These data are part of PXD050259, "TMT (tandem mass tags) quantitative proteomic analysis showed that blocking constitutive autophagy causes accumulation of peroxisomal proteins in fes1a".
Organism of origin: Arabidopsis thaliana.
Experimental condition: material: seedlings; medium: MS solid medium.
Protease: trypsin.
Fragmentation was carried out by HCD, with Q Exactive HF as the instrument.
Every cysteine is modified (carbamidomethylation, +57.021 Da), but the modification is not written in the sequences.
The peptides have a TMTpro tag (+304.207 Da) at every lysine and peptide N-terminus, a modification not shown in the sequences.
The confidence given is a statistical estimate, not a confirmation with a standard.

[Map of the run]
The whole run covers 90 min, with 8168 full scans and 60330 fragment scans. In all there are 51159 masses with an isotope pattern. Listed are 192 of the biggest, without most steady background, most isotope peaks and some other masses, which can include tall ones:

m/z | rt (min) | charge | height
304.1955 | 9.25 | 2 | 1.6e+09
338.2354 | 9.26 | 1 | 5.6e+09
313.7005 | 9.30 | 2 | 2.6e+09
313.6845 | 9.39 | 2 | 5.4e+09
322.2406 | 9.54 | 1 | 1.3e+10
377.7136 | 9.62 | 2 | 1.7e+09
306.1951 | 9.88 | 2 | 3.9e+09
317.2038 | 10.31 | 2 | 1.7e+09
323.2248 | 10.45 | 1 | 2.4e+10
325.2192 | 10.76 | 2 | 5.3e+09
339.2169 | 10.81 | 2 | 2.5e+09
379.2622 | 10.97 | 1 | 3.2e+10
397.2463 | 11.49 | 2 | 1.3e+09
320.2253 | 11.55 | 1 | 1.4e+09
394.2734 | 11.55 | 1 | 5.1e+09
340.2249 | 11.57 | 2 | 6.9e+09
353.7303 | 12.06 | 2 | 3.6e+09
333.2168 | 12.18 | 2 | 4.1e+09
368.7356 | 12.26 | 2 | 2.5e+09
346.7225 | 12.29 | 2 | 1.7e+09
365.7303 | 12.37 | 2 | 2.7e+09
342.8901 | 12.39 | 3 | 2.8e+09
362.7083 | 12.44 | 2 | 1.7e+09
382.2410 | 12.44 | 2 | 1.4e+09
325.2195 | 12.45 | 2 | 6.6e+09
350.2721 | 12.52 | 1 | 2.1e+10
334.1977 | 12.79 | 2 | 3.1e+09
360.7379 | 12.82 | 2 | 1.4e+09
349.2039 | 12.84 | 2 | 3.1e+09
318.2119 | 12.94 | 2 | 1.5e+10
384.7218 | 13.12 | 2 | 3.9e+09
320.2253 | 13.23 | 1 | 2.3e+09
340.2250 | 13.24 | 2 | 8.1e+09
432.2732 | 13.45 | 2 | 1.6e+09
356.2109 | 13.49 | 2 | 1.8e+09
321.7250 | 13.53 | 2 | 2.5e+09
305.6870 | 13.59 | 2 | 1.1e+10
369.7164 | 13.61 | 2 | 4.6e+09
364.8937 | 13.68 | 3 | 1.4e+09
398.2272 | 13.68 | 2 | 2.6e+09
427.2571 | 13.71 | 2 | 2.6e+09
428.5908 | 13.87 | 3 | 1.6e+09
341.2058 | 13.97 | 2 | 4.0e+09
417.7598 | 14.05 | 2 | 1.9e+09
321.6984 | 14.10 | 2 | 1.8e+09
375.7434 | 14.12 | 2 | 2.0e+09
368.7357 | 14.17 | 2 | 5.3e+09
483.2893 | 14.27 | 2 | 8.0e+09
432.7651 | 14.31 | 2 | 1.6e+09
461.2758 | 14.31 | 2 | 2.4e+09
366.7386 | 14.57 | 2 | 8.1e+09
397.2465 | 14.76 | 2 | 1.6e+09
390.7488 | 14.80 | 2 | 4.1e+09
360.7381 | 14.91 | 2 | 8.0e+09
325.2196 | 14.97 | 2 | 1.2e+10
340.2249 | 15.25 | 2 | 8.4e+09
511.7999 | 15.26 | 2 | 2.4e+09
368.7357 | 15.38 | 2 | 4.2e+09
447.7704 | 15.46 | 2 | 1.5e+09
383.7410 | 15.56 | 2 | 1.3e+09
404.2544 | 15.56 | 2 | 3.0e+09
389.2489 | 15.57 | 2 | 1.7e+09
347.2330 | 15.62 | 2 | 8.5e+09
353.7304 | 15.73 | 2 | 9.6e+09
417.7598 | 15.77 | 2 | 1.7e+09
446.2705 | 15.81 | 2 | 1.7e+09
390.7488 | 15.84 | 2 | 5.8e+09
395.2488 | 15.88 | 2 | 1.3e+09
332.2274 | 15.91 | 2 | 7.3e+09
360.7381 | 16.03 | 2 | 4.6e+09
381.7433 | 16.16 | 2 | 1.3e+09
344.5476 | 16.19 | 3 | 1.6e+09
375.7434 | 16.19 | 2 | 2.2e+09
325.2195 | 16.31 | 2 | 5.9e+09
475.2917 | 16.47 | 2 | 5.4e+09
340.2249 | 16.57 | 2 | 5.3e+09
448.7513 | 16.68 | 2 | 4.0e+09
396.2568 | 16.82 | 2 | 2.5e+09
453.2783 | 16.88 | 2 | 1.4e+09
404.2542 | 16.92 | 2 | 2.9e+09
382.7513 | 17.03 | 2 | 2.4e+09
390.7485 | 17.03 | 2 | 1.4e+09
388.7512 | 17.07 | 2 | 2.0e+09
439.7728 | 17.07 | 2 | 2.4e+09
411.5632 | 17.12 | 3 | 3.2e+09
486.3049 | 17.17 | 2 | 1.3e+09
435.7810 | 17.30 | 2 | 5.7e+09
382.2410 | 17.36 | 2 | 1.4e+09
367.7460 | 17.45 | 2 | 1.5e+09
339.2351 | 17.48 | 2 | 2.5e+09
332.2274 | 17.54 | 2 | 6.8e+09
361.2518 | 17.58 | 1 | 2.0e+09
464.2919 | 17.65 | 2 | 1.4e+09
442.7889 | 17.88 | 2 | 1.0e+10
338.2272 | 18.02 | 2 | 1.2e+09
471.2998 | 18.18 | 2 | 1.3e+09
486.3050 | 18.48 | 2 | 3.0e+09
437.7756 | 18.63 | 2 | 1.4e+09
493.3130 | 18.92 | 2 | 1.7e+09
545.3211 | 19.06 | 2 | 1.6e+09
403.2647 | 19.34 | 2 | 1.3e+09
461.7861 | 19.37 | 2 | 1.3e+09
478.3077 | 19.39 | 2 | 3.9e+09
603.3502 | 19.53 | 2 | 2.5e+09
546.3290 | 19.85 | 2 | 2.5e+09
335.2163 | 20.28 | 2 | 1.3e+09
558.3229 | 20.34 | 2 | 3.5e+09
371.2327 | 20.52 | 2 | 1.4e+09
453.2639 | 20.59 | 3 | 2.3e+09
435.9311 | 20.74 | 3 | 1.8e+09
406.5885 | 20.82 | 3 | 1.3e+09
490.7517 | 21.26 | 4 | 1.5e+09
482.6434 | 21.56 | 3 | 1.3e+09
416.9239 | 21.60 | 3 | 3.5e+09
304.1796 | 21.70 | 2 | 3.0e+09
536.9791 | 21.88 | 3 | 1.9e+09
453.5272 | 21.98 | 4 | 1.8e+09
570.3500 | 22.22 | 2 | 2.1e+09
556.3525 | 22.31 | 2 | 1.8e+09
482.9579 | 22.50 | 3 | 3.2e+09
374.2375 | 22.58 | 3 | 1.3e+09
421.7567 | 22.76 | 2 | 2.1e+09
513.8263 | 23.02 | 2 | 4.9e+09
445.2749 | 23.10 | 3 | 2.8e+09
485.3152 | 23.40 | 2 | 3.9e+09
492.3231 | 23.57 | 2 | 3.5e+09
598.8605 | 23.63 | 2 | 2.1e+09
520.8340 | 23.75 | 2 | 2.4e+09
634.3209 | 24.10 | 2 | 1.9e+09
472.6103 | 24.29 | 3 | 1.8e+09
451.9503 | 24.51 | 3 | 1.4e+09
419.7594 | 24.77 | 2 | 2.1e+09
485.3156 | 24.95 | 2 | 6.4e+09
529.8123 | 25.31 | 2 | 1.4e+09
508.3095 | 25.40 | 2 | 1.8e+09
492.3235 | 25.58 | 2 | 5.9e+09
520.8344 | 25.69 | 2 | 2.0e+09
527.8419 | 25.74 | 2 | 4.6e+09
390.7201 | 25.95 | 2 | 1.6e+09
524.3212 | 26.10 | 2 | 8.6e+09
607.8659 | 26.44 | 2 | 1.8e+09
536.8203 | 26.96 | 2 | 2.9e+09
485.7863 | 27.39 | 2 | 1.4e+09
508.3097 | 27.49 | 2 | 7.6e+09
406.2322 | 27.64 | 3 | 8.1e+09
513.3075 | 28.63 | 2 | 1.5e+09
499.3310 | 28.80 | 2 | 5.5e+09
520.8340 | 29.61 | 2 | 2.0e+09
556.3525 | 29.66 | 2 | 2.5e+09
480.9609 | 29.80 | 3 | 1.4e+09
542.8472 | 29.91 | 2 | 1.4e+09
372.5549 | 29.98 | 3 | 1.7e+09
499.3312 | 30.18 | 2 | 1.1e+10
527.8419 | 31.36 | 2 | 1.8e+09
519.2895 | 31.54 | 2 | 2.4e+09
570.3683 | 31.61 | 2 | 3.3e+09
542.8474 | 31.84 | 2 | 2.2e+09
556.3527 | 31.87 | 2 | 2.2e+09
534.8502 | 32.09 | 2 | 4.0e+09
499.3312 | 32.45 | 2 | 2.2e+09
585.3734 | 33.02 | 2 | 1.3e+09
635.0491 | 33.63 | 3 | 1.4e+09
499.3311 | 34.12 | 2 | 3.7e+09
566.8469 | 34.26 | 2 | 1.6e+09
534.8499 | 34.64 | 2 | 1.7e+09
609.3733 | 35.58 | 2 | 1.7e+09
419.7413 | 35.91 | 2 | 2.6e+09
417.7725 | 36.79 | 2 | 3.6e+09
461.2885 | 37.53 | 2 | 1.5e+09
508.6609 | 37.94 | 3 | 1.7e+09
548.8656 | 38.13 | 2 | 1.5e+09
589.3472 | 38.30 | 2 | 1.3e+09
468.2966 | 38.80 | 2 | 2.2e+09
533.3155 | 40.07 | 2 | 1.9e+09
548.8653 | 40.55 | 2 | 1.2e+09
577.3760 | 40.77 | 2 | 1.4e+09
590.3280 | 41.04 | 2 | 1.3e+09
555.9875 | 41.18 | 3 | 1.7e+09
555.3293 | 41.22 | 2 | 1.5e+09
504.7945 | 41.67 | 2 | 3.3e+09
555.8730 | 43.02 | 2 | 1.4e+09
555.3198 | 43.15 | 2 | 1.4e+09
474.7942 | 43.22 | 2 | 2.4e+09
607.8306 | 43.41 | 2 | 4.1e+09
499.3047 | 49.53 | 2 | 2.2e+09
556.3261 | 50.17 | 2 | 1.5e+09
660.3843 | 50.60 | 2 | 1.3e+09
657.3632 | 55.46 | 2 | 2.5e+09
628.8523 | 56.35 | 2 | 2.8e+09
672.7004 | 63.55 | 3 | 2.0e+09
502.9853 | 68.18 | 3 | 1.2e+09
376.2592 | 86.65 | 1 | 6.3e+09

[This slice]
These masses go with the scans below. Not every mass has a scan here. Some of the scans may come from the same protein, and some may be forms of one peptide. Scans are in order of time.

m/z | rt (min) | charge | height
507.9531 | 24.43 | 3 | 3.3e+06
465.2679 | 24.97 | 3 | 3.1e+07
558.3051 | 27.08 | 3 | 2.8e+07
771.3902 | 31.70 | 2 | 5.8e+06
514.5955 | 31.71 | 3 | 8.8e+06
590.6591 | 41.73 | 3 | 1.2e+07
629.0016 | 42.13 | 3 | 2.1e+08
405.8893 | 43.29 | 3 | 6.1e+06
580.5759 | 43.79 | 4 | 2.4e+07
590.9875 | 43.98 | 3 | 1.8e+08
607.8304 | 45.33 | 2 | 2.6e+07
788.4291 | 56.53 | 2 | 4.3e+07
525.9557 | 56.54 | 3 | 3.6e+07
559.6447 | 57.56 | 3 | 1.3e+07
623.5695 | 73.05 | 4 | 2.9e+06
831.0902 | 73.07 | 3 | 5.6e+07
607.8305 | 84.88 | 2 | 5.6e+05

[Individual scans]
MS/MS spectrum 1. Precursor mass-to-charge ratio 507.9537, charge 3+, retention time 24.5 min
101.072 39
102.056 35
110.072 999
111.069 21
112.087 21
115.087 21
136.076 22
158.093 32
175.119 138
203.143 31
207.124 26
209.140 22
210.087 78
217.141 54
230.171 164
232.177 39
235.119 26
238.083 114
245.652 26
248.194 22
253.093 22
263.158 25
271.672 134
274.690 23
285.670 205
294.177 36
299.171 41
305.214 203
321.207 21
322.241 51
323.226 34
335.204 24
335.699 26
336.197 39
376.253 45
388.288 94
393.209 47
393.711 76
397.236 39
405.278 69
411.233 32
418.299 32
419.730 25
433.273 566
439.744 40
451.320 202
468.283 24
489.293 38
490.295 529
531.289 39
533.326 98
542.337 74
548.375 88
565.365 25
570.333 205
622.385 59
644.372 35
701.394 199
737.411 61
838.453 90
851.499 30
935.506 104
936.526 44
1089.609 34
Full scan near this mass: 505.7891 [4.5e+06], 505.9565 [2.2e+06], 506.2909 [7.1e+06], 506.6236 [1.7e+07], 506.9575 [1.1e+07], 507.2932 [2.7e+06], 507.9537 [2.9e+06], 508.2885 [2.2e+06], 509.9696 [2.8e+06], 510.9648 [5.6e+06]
Suggested sequence: QGPPHGIQVER
How sure: secure
From: Ribulose bisphosphate carboxylase large chain (rbcL, O03042)
Assignments: 101.072 Imm-Q, 102.056 Imm-E, 110.072 Imm-H, 112.087 Imm-R-17, 158.093 y1-17, 175.119 y1, 207.124 int. PH-28, 235.119 int. PH, 299.171 int. GIQ, 305.214 intact tag, 405.278 a1, 411.233 b5^2, 419.730 y7^2, 433.273 b1, 439.744 b6^2, 490.295 b2, 531.289 y4, 644.372 y5, 701.394 y6, 838.453 y7, 935.506 y8

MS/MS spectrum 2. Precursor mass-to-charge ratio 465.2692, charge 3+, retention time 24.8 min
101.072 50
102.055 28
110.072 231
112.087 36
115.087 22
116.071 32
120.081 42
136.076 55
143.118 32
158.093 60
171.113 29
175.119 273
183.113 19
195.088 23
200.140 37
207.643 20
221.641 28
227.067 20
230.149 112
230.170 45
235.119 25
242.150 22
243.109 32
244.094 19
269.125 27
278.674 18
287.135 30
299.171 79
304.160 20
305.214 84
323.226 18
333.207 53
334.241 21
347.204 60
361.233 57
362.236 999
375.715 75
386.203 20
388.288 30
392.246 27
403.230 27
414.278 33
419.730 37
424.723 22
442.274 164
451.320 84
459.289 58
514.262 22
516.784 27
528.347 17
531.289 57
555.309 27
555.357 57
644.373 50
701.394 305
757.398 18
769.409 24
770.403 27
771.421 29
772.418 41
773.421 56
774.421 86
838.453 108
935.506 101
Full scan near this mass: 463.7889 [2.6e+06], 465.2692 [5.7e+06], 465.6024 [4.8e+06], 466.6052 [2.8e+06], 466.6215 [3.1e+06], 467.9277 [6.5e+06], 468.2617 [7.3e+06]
Against scan 1, this peptide measures about 128.05 Da lighter. Shared peaks include that scan's y1, y4, y5, y6, y7, y7^2 and y8. Moved by the same mass, divided by the ion's charge: that scan's b2 to 362.236 (b1 here), b5^2 to 347.204 (b4^2 here), b6^2 to 375.715 (b5^2 here).
Suggested sequence: GPPHGIQVER
How sure: secure
From: Ribulose bisphosphate carboxylase large chain (rbcL, O03042)
Assignments: 101.072 Imm-Q, 102.055 Imm-E, 110.072 Imm-H, 112.087 Imm-R-17, 143.118 int. GI-28, 158.093 y1-17, 171.113 int. GI, 175.119 y1, 195.088 int. HG, 235.119 int. PH, 242.150 int. IQ, 287.135 y2-17, 299.171 int. GIQ, 304.160 y2, 305.214 intact tag, 334.241 a1, 347.204 b4^2, 362.236 b1, 375.715 b5^2, 386.203 y3-17, 403.230 y3, 419.730 y7^2, 459.289 b2, 514.262 y4-17, 516.784 y9^2, 528.347 a3, 531.289 y4, 644.373 y5, 701.394 y6, 838.453 y7, 935.506 y8

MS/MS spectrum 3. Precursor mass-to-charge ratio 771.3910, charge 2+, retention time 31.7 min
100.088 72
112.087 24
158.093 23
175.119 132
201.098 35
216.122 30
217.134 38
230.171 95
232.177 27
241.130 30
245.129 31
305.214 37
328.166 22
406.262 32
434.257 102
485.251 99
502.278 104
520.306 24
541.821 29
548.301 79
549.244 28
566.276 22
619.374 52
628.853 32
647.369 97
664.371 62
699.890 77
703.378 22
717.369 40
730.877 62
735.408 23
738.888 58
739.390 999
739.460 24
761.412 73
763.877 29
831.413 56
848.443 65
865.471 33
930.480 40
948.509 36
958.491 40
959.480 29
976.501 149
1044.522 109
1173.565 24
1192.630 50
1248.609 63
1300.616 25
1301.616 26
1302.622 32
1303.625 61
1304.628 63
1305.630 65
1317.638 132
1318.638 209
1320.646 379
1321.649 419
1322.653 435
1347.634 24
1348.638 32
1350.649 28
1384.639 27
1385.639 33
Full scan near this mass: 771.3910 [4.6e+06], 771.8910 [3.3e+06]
Suggested sequence: ENVNSQPFM(+15.99)R
How sure: secure
From: Ribulose bisphosphate carboxylase large chain (rbcL, O03042) (or a close relative)
Assignments: 112.087 Imm-R-17, 158.093 y1-17, 175.119 y1, 305.214 intact tag, 406.262 a1, 434.257 b1, 502.278 y4-64, 520.306 a2, 548.301 b2, 549.244 y4-17, 566.276 y4, 619.374 a3, 647.369 b3, 717.369 y6-64, 739.390 precursor-64^2, 761.412 b4, 831.413 b5-17, 848.443 b5, 930.480 y8-64, 948.509 a6, 958.491 b6-18, 959.480 b6-17, 976.501 b6, 1044.522 y9-64

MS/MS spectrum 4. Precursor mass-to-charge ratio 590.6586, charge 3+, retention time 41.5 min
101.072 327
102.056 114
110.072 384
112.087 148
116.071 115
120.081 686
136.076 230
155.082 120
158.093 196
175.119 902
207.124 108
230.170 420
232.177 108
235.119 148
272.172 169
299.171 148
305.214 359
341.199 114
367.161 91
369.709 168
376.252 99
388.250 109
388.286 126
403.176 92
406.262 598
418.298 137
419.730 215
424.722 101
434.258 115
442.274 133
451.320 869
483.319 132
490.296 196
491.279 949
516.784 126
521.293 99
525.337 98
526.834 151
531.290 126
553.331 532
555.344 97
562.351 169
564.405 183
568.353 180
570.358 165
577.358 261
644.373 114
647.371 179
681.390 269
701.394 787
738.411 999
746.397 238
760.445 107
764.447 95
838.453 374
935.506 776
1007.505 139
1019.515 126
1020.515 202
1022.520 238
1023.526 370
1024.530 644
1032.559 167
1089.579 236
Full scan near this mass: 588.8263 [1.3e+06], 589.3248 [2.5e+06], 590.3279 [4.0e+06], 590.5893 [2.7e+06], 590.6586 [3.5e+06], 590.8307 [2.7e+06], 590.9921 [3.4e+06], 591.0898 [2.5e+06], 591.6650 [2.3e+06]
Relative to scan 1, the neutral mass is about 248.11 Da heavier. Shared peaks include scan 1's y1, y4, y5, y6, y7, y7^2 and y8. Shifted by that mass: that scan's b1 to 681.390 (b3 here), b2 to 738.411 (b4 here).
Suggested sequence: TFQGPPHGIQVER
How sure: secure
From: Ribulose bisphosphate carboxylase large chain (rbcL, O03042)
Assignments: 101.072 Imm-Q, 102.056 Imm-E, 110.072 Imm-H, 112.087 Imm-R-17, 120.081 Imm-F, 155.082 int. GP, 158.093 y1-17, 175.119 y1, 207.124 int. PH-28, 235.119 int. PH, 299.171 int. GIQ, 305.214 intact tag, 406.262 b1, 419.730 y7^2, 516.784 y9^2, 525.337 a2, 531.290 y4, 553.331 b2, 644.373 y5, 681.390 b3, 701.394 y6, 738.411 b4, 838.453 y7, 935.506 y8, 1032.559 y9, 1089.579 y10

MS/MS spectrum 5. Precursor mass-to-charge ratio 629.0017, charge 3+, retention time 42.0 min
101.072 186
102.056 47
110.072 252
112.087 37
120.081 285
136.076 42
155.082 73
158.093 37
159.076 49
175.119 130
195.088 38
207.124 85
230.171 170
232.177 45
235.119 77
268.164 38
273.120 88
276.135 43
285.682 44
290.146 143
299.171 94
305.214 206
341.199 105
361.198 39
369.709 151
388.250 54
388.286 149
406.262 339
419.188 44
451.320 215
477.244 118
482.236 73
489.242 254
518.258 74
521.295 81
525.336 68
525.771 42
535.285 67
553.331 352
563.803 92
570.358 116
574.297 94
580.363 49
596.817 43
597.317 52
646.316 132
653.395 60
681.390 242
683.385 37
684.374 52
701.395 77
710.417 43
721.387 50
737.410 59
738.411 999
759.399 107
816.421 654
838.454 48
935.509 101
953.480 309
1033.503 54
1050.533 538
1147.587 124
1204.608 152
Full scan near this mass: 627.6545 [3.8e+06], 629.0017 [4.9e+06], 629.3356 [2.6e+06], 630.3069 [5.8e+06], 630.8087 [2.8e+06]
Against scan 4, this peptide measures about 115.03 Da heavier. Shared peaks include scan 4's b1, b2, b3 and b4. Shifted by that mass: that scan's y1 to 290.146 (y2 here), y4 to 646.316 (y5 here), y5 to 759.399 (y6 here), y6 to 816.421 (y7 here), y7 to 953.480 (y8 here).
Suggested sequence: TFQGPPHGIQVERD
How sure: secure
From: Ribulose bisphosphate carboxylase large chain (rbcL, O03042)
Assignments: 101.072 Imm-Q, 102.056 Imm-E, 110.072 Imm-H, 112.087 Imm-R-17, 120.081 Imm-F, 155.082 int. GP, 195.088 int. HG, 207.124 int. PH-28, 235.119 int. PH, 273.120 y2-17, 276.135 int. FQ, 290.146 y2, 299.171 int. GIQ, 305.214 intact tag, 406.262 b1, 419.188 y3, 477.244 y8^2, 518.258 y4, 525.336 a2, 525.771 y9^2, 553.331 b2, 563.803 b8^2, 574.297 y10^2, 646.316 y5, 653.395 a3, 681.390 b3, 684.374 b10^2, 710.417 a4, 721.387 b4-17, 738.411 b4, 759.399 y6, 816.421 y7, 953.480 y8, 1033.503 y9-17, 1050.533 y9, 1147.587 y10, 1204.608 y11

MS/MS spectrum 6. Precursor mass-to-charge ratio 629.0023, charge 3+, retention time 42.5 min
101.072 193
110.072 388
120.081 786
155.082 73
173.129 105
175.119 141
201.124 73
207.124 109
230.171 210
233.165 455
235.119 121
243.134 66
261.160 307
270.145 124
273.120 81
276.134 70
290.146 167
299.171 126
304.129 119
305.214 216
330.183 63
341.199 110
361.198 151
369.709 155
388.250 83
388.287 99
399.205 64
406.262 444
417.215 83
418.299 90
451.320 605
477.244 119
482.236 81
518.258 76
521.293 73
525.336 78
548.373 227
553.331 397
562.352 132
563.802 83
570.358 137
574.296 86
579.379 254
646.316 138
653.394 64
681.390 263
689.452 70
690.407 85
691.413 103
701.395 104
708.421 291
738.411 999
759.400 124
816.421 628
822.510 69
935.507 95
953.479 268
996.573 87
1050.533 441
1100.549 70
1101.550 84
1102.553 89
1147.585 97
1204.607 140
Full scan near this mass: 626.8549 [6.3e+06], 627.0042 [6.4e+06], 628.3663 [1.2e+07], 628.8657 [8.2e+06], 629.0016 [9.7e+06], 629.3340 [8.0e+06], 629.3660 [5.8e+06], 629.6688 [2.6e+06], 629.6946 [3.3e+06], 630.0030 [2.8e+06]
Same precursor as scan 5. Recurring here: scan 5's y6, y7, y8, y8^2, y9, y10, y10^2 and y11.
Suggested sequence: TFQGPPHGIQVERD
How sure: secure
From: Ribulose bisphosphate carboxylase large chain (rbcL, O03042)
Assignments: 101.072 Imm-Q, 110.072 Imm-H, 120.081 Imm-F, 155.082 int. GP, 207.124 int. PH-28, 235.119 int. PH, 273.120 y2-17, 276.134 int. FQ, 290.146 y2, 299.171 int. GIQ, 305.214 intact tag, 406.262 b1, 477.244 y8^2, 518.258 y4, 525.336 a2, 553.331 b2, 563.802 b8^2, 574.296 y10^2, 646.316 y5, 653.394 a3, 681.390 b3, 738.411 b4, 759.400 y6, 816.421 y7, 953.479 y8, 1050.533 y9, 1147.585 y10, 1204.607 y11

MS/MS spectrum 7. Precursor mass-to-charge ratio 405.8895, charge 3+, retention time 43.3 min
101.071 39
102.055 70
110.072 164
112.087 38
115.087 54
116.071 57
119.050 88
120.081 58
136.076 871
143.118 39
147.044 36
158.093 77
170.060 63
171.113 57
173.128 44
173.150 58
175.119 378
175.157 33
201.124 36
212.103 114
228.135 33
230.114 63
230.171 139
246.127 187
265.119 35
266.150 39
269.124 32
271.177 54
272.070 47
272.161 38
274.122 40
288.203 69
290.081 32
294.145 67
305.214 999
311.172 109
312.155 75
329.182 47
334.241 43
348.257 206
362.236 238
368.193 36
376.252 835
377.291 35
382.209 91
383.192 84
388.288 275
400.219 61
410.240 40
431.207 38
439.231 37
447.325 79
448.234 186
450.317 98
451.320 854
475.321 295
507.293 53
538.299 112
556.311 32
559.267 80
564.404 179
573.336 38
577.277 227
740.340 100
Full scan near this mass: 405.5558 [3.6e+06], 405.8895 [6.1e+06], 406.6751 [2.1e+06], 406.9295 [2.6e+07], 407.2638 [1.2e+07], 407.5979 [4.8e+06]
Suggested sequence: AVYECLR via the M+1 peak
How sure: secure
From: Ribulose bisphosphate carboxylase large chain (rbcL, O03042) (or a close relative)
Assignments: 102.055 Imm-E, 112.087 Imm-R-17, 136.076 Imm-Y, 158.093 y1-17, 175.119 y1, 271.177 y2-17, 288.203 y2, 305.214 intact tag, 348.257 a1, 376.252 b1, 431.207 y3-17, 447.325 a2, 448.234 y3, 475.321 b2, 559.267 y4-18, 577.277 y4, 740.340 y5

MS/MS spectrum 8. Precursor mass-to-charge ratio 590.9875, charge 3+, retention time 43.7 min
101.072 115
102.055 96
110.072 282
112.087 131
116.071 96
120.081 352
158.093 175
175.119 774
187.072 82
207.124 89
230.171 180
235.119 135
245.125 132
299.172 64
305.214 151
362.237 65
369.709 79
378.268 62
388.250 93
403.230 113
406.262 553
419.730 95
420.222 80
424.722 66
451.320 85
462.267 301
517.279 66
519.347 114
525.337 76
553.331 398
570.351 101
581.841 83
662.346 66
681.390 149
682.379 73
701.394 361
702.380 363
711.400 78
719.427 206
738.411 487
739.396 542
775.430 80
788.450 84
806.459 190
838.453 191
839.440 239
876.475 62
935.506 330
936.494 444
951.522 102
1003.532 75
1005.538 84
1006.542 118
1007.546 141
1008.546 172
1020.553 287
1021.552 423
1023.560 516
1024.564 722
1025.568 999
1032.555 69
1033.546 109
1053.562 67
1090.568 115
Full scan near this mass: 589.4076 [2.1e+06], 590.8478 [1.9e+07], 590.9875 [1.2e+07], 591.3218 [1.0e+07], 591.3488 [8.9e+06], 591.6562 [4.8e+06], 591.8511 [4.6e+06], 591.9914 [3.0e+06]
Against scan 4, the neutral mass is about 0.99 Da heavier. Recurring here: that scan's b1, b2, b3, b4 and y1. Shifted by that mass, divided by the ion's charge: that scan's y6 to 702.380, y7 to 839.440, y7^2 to 420.222, y8 to 936.494, y9 to 1033.546.
Suggested sequence: TFQGPPHGIQ(+0.98)VER
How sure: probable
From: Ribulose bisphosphate carboxylase large chain (rbcL, O03042)
Assignments: 101.072 Imm-Q, 102.055 Imm-E, 110.072 Imm-H, 112.087 Imm-R-17, 120.081 Imm-F, 158.093 y1-17, 175.119 y1, 305.214 intact tag, 378.268 a1, 403.230 y3, 406.262 b1, 420.222 y7^2, 517.279 y9^2, 525.337 a2, 553.331 b2, 681.390 b3, 702.380 y6, 738.411 b4, 839.440 y7, 936.494 y8, 1033.546 y9, 1090.568 y10

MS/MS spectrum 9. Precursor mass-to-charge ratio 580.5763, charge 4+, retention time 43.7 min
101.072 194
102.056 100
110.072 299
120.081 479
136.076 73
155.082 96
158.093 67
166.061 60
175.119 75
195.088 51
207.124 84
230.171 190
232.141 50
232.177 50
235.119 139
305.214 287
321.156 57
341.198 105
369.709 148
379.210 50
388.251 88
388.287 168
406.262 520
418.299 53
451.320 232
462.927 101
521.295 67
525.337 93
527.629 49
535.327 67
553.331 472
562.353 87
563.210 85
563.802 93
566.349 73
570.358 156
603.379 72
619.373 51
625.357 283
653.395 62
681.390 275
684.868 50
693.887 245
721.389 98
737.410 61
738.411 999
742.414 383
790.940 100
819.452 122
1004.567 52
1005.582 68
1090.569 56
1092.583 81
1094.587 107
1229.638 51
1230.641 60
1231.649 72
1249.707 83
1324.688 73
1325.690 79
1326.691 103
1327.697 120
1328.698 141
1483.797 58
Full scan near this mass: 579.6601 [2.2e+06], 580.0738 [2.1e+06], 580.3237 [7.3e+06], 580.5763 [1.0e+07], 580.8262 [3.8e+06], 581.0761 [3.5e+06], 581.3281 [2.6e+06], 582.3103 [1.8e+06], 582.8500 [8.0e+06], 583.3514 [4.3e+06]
Suggested sequence: TFQGPPHGIQ(+0.98)VERDK via the M+1 peak
How sure: probable
From: Ribulose bisphosphate carboxylase large chain (rbcL, O03042)
Assignments: 101.072 Imm-Q, 102.056 Imm-E, 110.072 Imm-H, 120.081 Imm-F, 155.082 int. GP, 195.088 int. HG, 207.124 int. PH-28, 235.119 int. PH, 305.214 intact tag, 406.262 b1, 451.320 y1, 462.927 y9^3, 525.337 a2, 527.629 y11^3, 553.331 b2, 563.802 b8^2, 566.349 y2, 625.357 y8^2, 653.395 a3, 681.390 b3, 684.868 b10^2, 693.887 y9^2, 721.389 b4-17, 738.411 b4, 742.414 y10^2, 790.940 y11^2, 819.452 y12^2, 1249.707 y8

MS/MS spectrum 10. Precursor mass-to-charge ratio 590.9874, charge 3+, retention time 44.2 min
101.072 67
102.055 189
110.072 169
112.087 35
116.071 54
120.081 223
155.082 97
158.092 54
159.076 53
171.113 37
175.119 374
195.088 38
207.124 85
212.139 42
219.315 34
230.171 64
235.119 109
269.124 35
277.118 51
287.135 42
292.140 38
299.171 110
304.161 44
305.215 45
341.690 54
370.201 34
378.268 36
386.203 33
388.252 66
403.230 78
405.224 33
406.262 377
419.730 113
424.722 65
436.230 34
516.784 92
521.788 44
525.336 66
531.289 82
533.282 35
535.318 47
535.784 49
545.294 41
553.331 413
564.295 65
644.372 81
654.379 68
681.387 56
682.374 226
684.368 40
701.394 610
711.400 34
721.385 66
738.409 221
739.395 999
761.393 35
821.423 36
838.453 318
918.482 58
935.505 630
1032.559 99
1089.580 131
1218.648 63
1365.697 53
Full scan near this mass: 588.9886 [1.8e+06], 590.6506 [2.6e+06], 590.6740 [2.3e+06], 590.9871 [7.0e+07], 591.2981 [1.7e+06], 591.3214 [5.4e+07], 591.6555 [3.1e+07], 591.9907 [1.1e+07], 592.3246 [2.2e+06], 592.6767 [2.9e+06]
The same precursor as scan 8. A modification may sit on another residue here, which would move the fragments between the two sites. Recurring here: scan 8's b1, b2, y1 and y3.
Suggested sequence: TFQ(+0.98)GPPHGIQVER
How sure: secure
From: Ribulose bisphosphate carboxylase large chain (rbcL, O03042)
Assignments: 101.072 Imm-Q, 102.055 Imm-E, 110.072 Imm-H, 112.087 Imm-R-17, 120.081 Imm-F, 155.082 int. GP, 158.092 y1-17, 171.113 int. GI, 175.119 y1, 195.088 int. HG, 207.124 int. PH-28, 235.119 int. PH, 277.118 int. FQ(+0.98), 287.135 y2-17, 292.140 int. PHG, 299.171 int. GIQ, 304.161 y2, 305.215 intact tag, 378.268 a1, 386.203 y3-17, 403.230 y3, 405.224 int. PHGI, 406.262 b1, 419.730 y7^2, 436.230 int. HGIQ, 516.784 y9^2, 525.336 a2, 531.289 y4, 533.282 int. PHGIQ, 535.318 b2-18, 535.784 b7^2, 545.294 y10^2, 553.331 b2, 564.295 b8^2, 644.372 y5, 654.379 a3, 682.374 b3, 684.368 y6-17, 701.394 y6, 711.400 a4, 721.385 b4-18, 739.395 b4, 821.423 y7-17, 838.453 y7, 918.482 y8-17, 935.505 y8, 1032.559 y9, 1089.580 y10, 1365.697 y12

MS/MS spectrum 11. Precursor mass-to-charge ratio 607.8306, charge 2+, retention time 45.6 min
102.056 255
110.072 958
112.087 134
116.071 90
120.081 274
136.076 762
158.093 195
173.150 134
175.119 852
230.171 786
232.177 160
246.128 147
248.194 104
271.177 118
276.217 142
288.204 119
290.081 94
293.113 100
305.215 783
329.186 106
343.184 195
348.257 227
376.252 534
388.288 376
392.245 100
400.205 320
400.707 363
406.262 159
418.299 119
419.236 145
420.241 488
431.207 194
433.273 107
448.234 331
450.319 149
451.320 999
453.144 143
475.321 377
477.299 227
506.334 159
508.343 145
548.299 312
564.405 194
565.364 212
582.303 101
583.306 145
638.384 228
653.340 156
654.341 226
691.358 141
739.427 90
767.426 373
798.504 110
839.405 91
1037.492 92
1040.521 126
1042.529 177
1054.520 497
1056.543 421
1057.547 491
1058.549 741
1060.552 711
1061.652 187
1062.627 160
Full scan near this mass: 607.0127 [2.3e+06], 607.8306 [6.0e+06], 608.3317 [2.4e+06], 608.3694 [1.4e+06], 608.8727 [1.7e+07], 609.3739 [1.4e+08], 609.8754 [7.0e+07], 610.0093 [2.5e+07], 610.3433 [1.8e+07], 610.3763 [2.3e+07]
Suggested sequence: AVYECLR
How sure: secure
From: Ribulose bisphosphate carboxylase large chain (rbcL, O03042) (or a close relative)
Assignments: 102.056 Imm-E, 112.087 Imm-R-17, 136.076 Imm-Y, 158.093 y1-17, 175.119 y1, 271.177 y2-17, 288.204 y2, 305.215 intact tag, 348.257 a1, 376.252 b1, 431.207 y3-17, 448.234 y3, 453.144 int. YEC, 475.321 b2, 638.384 b3, 739.427 a4, 767.426 b4, 839.405 y6

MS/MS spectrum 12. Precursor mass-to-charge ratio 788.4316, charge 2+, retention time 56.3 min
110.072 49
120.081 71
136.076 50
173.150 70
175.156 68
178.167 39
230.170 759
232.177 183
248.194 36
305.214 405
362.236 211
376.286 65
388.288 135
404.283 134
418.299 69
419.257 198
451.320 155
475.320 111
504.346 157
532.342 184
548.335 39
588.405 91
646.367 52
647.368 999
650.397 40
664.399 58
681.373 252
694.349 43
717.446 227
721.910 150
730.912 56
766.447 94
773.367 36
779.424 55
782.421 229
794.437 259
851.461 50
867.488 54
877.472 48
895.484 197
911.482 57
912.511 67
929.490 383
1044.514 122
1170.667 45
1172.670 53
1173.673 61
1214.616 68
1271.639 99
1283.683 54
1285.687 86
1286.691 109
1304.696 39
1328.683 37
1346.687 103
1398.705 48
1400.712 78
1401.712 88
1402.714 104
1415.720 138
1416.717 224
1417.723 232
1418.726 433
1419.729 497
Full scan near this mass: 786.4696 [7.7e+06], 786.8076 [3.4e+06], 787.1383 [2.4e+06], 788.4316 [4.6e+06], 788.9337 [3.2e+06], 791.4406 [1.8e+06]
Suggested sequence: GGLDFTKDD
How sure: secure
From: Ribulose bisphosphate carboxylase large chain (rbcL, O03042)
Assignments: 120.081 Imm-F, 305.214 intact tag, 362.236 b1, 419.257 b2, 504.346 a3, 532.342 b3, 647.368 b4, 664.399 b7^2, 681.373 y3, 721.910 b8^2, 766.447 a5, 779.424 precursor-18^2, 782.421 y4, 794.437 b5, 867.488 a6, 877.472 b6-18, 895.484 b6, 911.482 y5-18, 929.490 y5, 1044.514 y6, 1214.616 y8

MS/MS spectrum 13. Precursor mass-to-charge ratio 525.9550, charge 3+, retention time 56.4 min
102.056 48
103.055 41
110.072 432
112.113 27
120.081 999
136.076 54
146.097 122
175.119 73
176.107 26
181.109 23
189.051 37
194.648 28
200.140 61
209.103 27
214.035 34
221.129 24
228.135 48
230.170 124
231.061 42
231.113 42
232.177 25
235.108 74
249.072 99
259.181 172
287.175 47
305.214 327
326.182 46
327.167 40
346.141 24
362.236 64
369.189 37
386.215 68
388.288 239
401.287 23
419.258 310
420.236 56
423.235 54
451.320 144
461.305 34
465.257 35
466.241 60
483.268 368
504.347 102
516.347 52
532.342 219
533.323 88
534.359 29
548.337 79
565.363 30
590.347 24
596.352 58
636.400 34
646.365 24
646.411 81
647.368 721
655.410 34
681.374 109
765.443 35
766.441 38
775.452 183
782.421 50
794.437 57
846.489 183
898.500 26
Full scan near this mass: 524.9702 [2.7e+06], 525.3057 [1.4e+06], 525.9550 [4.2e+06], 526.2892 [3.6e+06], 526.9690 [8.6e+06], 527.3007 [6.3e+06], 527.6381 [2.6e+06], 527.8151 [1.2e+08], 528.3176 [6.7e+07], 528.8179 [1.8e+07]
Same neutral mass as scan 12, at another charge and at about the same time. Shared peaks include that scan's b1, b2, b3, b4, b5, y3 and y4.
Suggested sequence: GGLDFTKDD
How sure: secure
From: Ribulose bisphosphate carboxylase large chain (rbcL, O03042)
Assignments: 120.081 Imm-F, 231.061 y2-18, 249.072 y2, 305.214 intact tag, 362.236 b1, 419.258 b2, 504.347 a3, 516.347 int. TK-18, 532.342 b3, 534.359 int. TK, 548.337 int. KD, 647.368 b4, 681.374 y3, 766.441 a5, 782.421 y4, 794.437 b5

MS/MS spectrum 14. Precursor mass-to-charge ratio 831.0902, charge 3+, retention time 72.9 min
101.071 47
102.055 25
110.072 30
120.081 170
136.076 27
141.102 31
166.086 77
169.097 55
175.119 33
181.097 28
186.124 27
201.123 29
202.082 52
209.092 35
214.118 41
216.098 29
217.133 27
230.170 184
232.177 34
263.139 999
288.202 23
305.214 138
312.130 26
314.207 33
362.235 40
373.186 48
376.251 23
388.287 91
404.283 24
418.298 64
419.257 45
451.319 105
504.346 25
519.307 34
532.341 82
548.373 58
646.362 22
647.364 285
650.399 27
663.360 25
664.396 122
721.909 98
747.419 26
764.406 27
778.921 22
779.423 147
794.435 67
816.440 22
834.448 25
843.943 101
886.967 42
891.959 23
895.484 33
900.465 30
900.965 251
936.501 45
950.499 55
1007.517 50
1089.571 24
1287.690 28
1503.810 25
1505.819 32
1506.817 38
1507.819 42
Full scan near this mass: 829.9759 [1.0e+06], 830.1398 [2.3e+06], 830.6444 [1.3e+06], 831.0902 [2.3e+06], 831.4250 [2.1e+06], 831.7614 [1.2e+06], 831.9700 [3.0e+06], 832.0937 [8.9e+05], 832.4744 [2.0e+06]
Compared with scan 12, the neutral mass is about 915.40 Da heavier. The peaks in common include scan 12's b1, b2, b3, b4, b5, b6, b7^2 and b8^2.
Suggested sequence: GGLDFTKDDENVNSQPF
How sure: secure
From: Ribulose bisphosphate carboxylase large chain (rbcL, O03042)
Assignments: 101.071 Imm-Q, 102.055 Imm-E, 120.081 Imm-F, 166.086 y1, 186.124 int. NV-28, 202.082 int. NS, 214.118 int. NV, 216.098 int. SQ, 263.139 y2, 305.214 intact tag, 362.235 b1, 373.186 y3-18, 419.257 b2, 504.346 a3, 532.341 b3, 647.364 b4, 663.360 int. KDD, 664.396 b7^2, 721.909 b8^2, 764.406 int. TKDD, 779.423 b9^2, 794.435 b5, 843.943 b10^2, 891.959 b11-18^2, 895.484 b6, 900.965 b11^2, 950.499 b12^2, 1007.517 b13^2

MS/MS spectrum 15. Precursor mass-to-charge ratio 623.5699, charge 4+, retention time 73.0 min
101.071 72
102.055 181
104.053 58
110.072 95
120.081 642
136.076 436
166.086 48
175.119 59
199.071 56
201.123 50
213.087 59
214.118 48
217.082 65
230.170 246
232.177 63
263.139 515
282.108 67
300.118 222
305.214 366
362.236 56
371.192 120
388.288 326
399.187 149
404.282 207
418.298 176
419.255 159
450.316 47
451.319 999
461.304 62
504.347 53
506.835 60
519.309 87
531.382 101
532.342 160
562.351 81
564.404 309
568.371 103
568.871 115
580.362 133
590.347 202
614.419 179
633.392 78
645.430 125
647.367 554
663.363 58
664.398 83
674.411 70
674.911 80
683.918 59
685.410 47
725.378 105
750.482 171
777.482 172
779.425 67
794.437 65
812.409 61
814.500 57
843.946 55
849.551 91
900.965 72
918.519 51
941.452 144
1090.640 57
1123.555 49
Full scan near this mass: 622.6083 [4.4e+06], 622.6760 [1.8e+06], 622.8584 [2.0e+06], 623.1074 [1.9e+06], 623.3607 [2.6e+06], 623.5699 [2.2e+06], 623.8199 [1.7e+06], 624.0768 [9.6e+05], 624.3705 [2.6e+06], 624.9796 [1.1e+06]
Same neutral mass as scan 14, at another charge and at about the same time. Shared peaks include that scan's b4, b5, b7^2, b9^2, b10^2, b11^2, y1 and y2.
Suggested sequence: GGLDFTKDDENVNSQPF
How sure: secure
From: Ribulose bisphosphate carboxylase large chain (rbcL, O03042)
Assignments: 101.071 Imm-Q, 102.055 Imm-E, 120.081 Imm-F, 166.086 y1, 263.139 y2, 305.214 intact tag, 362.236 b1, 419.255 b2, 504.347 a3, 532.342 b3, 647.367 b4, 663.363 int. KDD, 664.398 b7^2, 779.425 b9^2, 794.437 b5, 843.946 b10^2, 900.965 b11^2

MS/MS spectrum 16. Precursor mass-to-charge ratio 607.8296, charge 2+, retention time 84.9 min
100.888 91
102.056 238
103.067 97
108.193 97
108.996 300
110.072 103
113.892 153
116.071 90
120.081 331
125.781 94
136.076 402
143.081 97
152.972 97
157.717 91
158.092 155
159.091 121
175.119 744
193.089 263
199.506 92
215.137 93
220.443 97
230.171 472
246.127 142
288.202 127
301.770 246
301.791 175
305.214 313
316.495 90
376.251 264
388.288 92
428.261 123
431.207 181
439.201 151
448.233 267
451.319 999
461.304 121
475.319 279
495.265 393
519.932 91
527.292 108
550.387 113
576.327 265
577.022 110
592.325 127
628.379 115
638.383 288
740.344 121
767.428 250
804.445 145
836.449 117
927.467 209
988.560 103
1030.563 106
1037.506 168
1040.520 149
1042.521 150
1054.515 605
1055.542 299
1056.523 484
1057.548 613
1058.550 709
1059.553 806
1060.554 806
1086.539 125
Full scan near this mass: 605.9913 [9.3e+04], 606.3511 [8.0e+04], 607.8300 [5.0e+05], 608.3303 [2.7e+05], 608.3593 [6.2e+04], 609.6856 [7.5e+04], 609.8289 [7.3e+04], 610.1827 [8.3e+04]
The same precursor as scan 11, but 39 min later. The peaks in common include that scan's b1, b2, b3, b4, y1, y2 and y3.
Suggested sequence: AVYECLR
How sure: secure
From: Ribulose bisphosphate carboxylase large chain (rbcL, O03042) (or a close relative)
Assignments: 102.056 Imm-E, 136.076 Imm-Y, 158.092 y1-17, 175.119 y1, 288.202 y2, 305.214 intact tag, 376.251 b1, 431.207 y3-17, 448.233 y3, 475.319 b2, 638.383 b3, 740.344 y5, 767.428 b4

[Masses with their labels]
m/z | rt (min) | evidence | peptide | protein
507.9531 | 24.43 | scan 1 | QGPPHGIQVER | rbcL
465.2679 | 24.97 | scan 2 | GPPHGIQVER | rbcL
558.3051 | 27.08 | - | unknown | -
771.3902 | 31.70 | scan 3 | ENVNSQPFM(+15.99)R | rbcL (or a close relative)
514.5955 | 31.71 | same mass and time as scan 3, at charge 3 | ENVNSQPFM(+15.99)R | rbcL (or a close relative)
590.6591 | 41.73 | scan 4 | TFQGPPHGIQVER | rbcL
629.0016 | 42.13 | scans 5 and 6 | TFQGPPHGIQVERD | rbcL
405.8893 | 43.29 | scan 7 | AVYECLR via the M+1 peak | rbcL (or a close relative)
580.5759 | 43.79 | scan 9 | TFQGPPHGIQ(+0.98)VERDK via the M+1 peak | rbcL
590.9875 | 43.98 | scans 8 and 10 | TFQ(+0.98)GPPHGIQVER | rbcL
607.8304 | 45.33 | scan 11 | AVYECLR | rbcL (or a close relative)
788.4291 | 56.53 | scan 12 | GGLDFTKDD | rbcL
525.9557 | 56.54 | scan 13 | GGLDFTKDD | rbcL
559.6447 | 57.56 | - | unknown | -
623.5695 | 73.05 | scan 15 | GGLDFTKDDENVNSQPF | rbcL
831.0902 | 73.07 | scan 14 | GGLDFTKDDENVNSQPF | rbcL
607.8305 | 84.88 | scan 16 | AVYECLR | rbcL (or a close relative)

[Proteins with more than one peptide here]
- Scans 1, 2, 3, 4, 5, 6, 7, 8, 9, 10, 11, 12, 13, 14, 15 and 16: 9 peptides of Ribulose bisphosphate carboxylase large chain (rbcL, O03042). These scans cover residues 147-161 and 188-213 of its 479 residues. 2 of the peptides could also come from a close relative.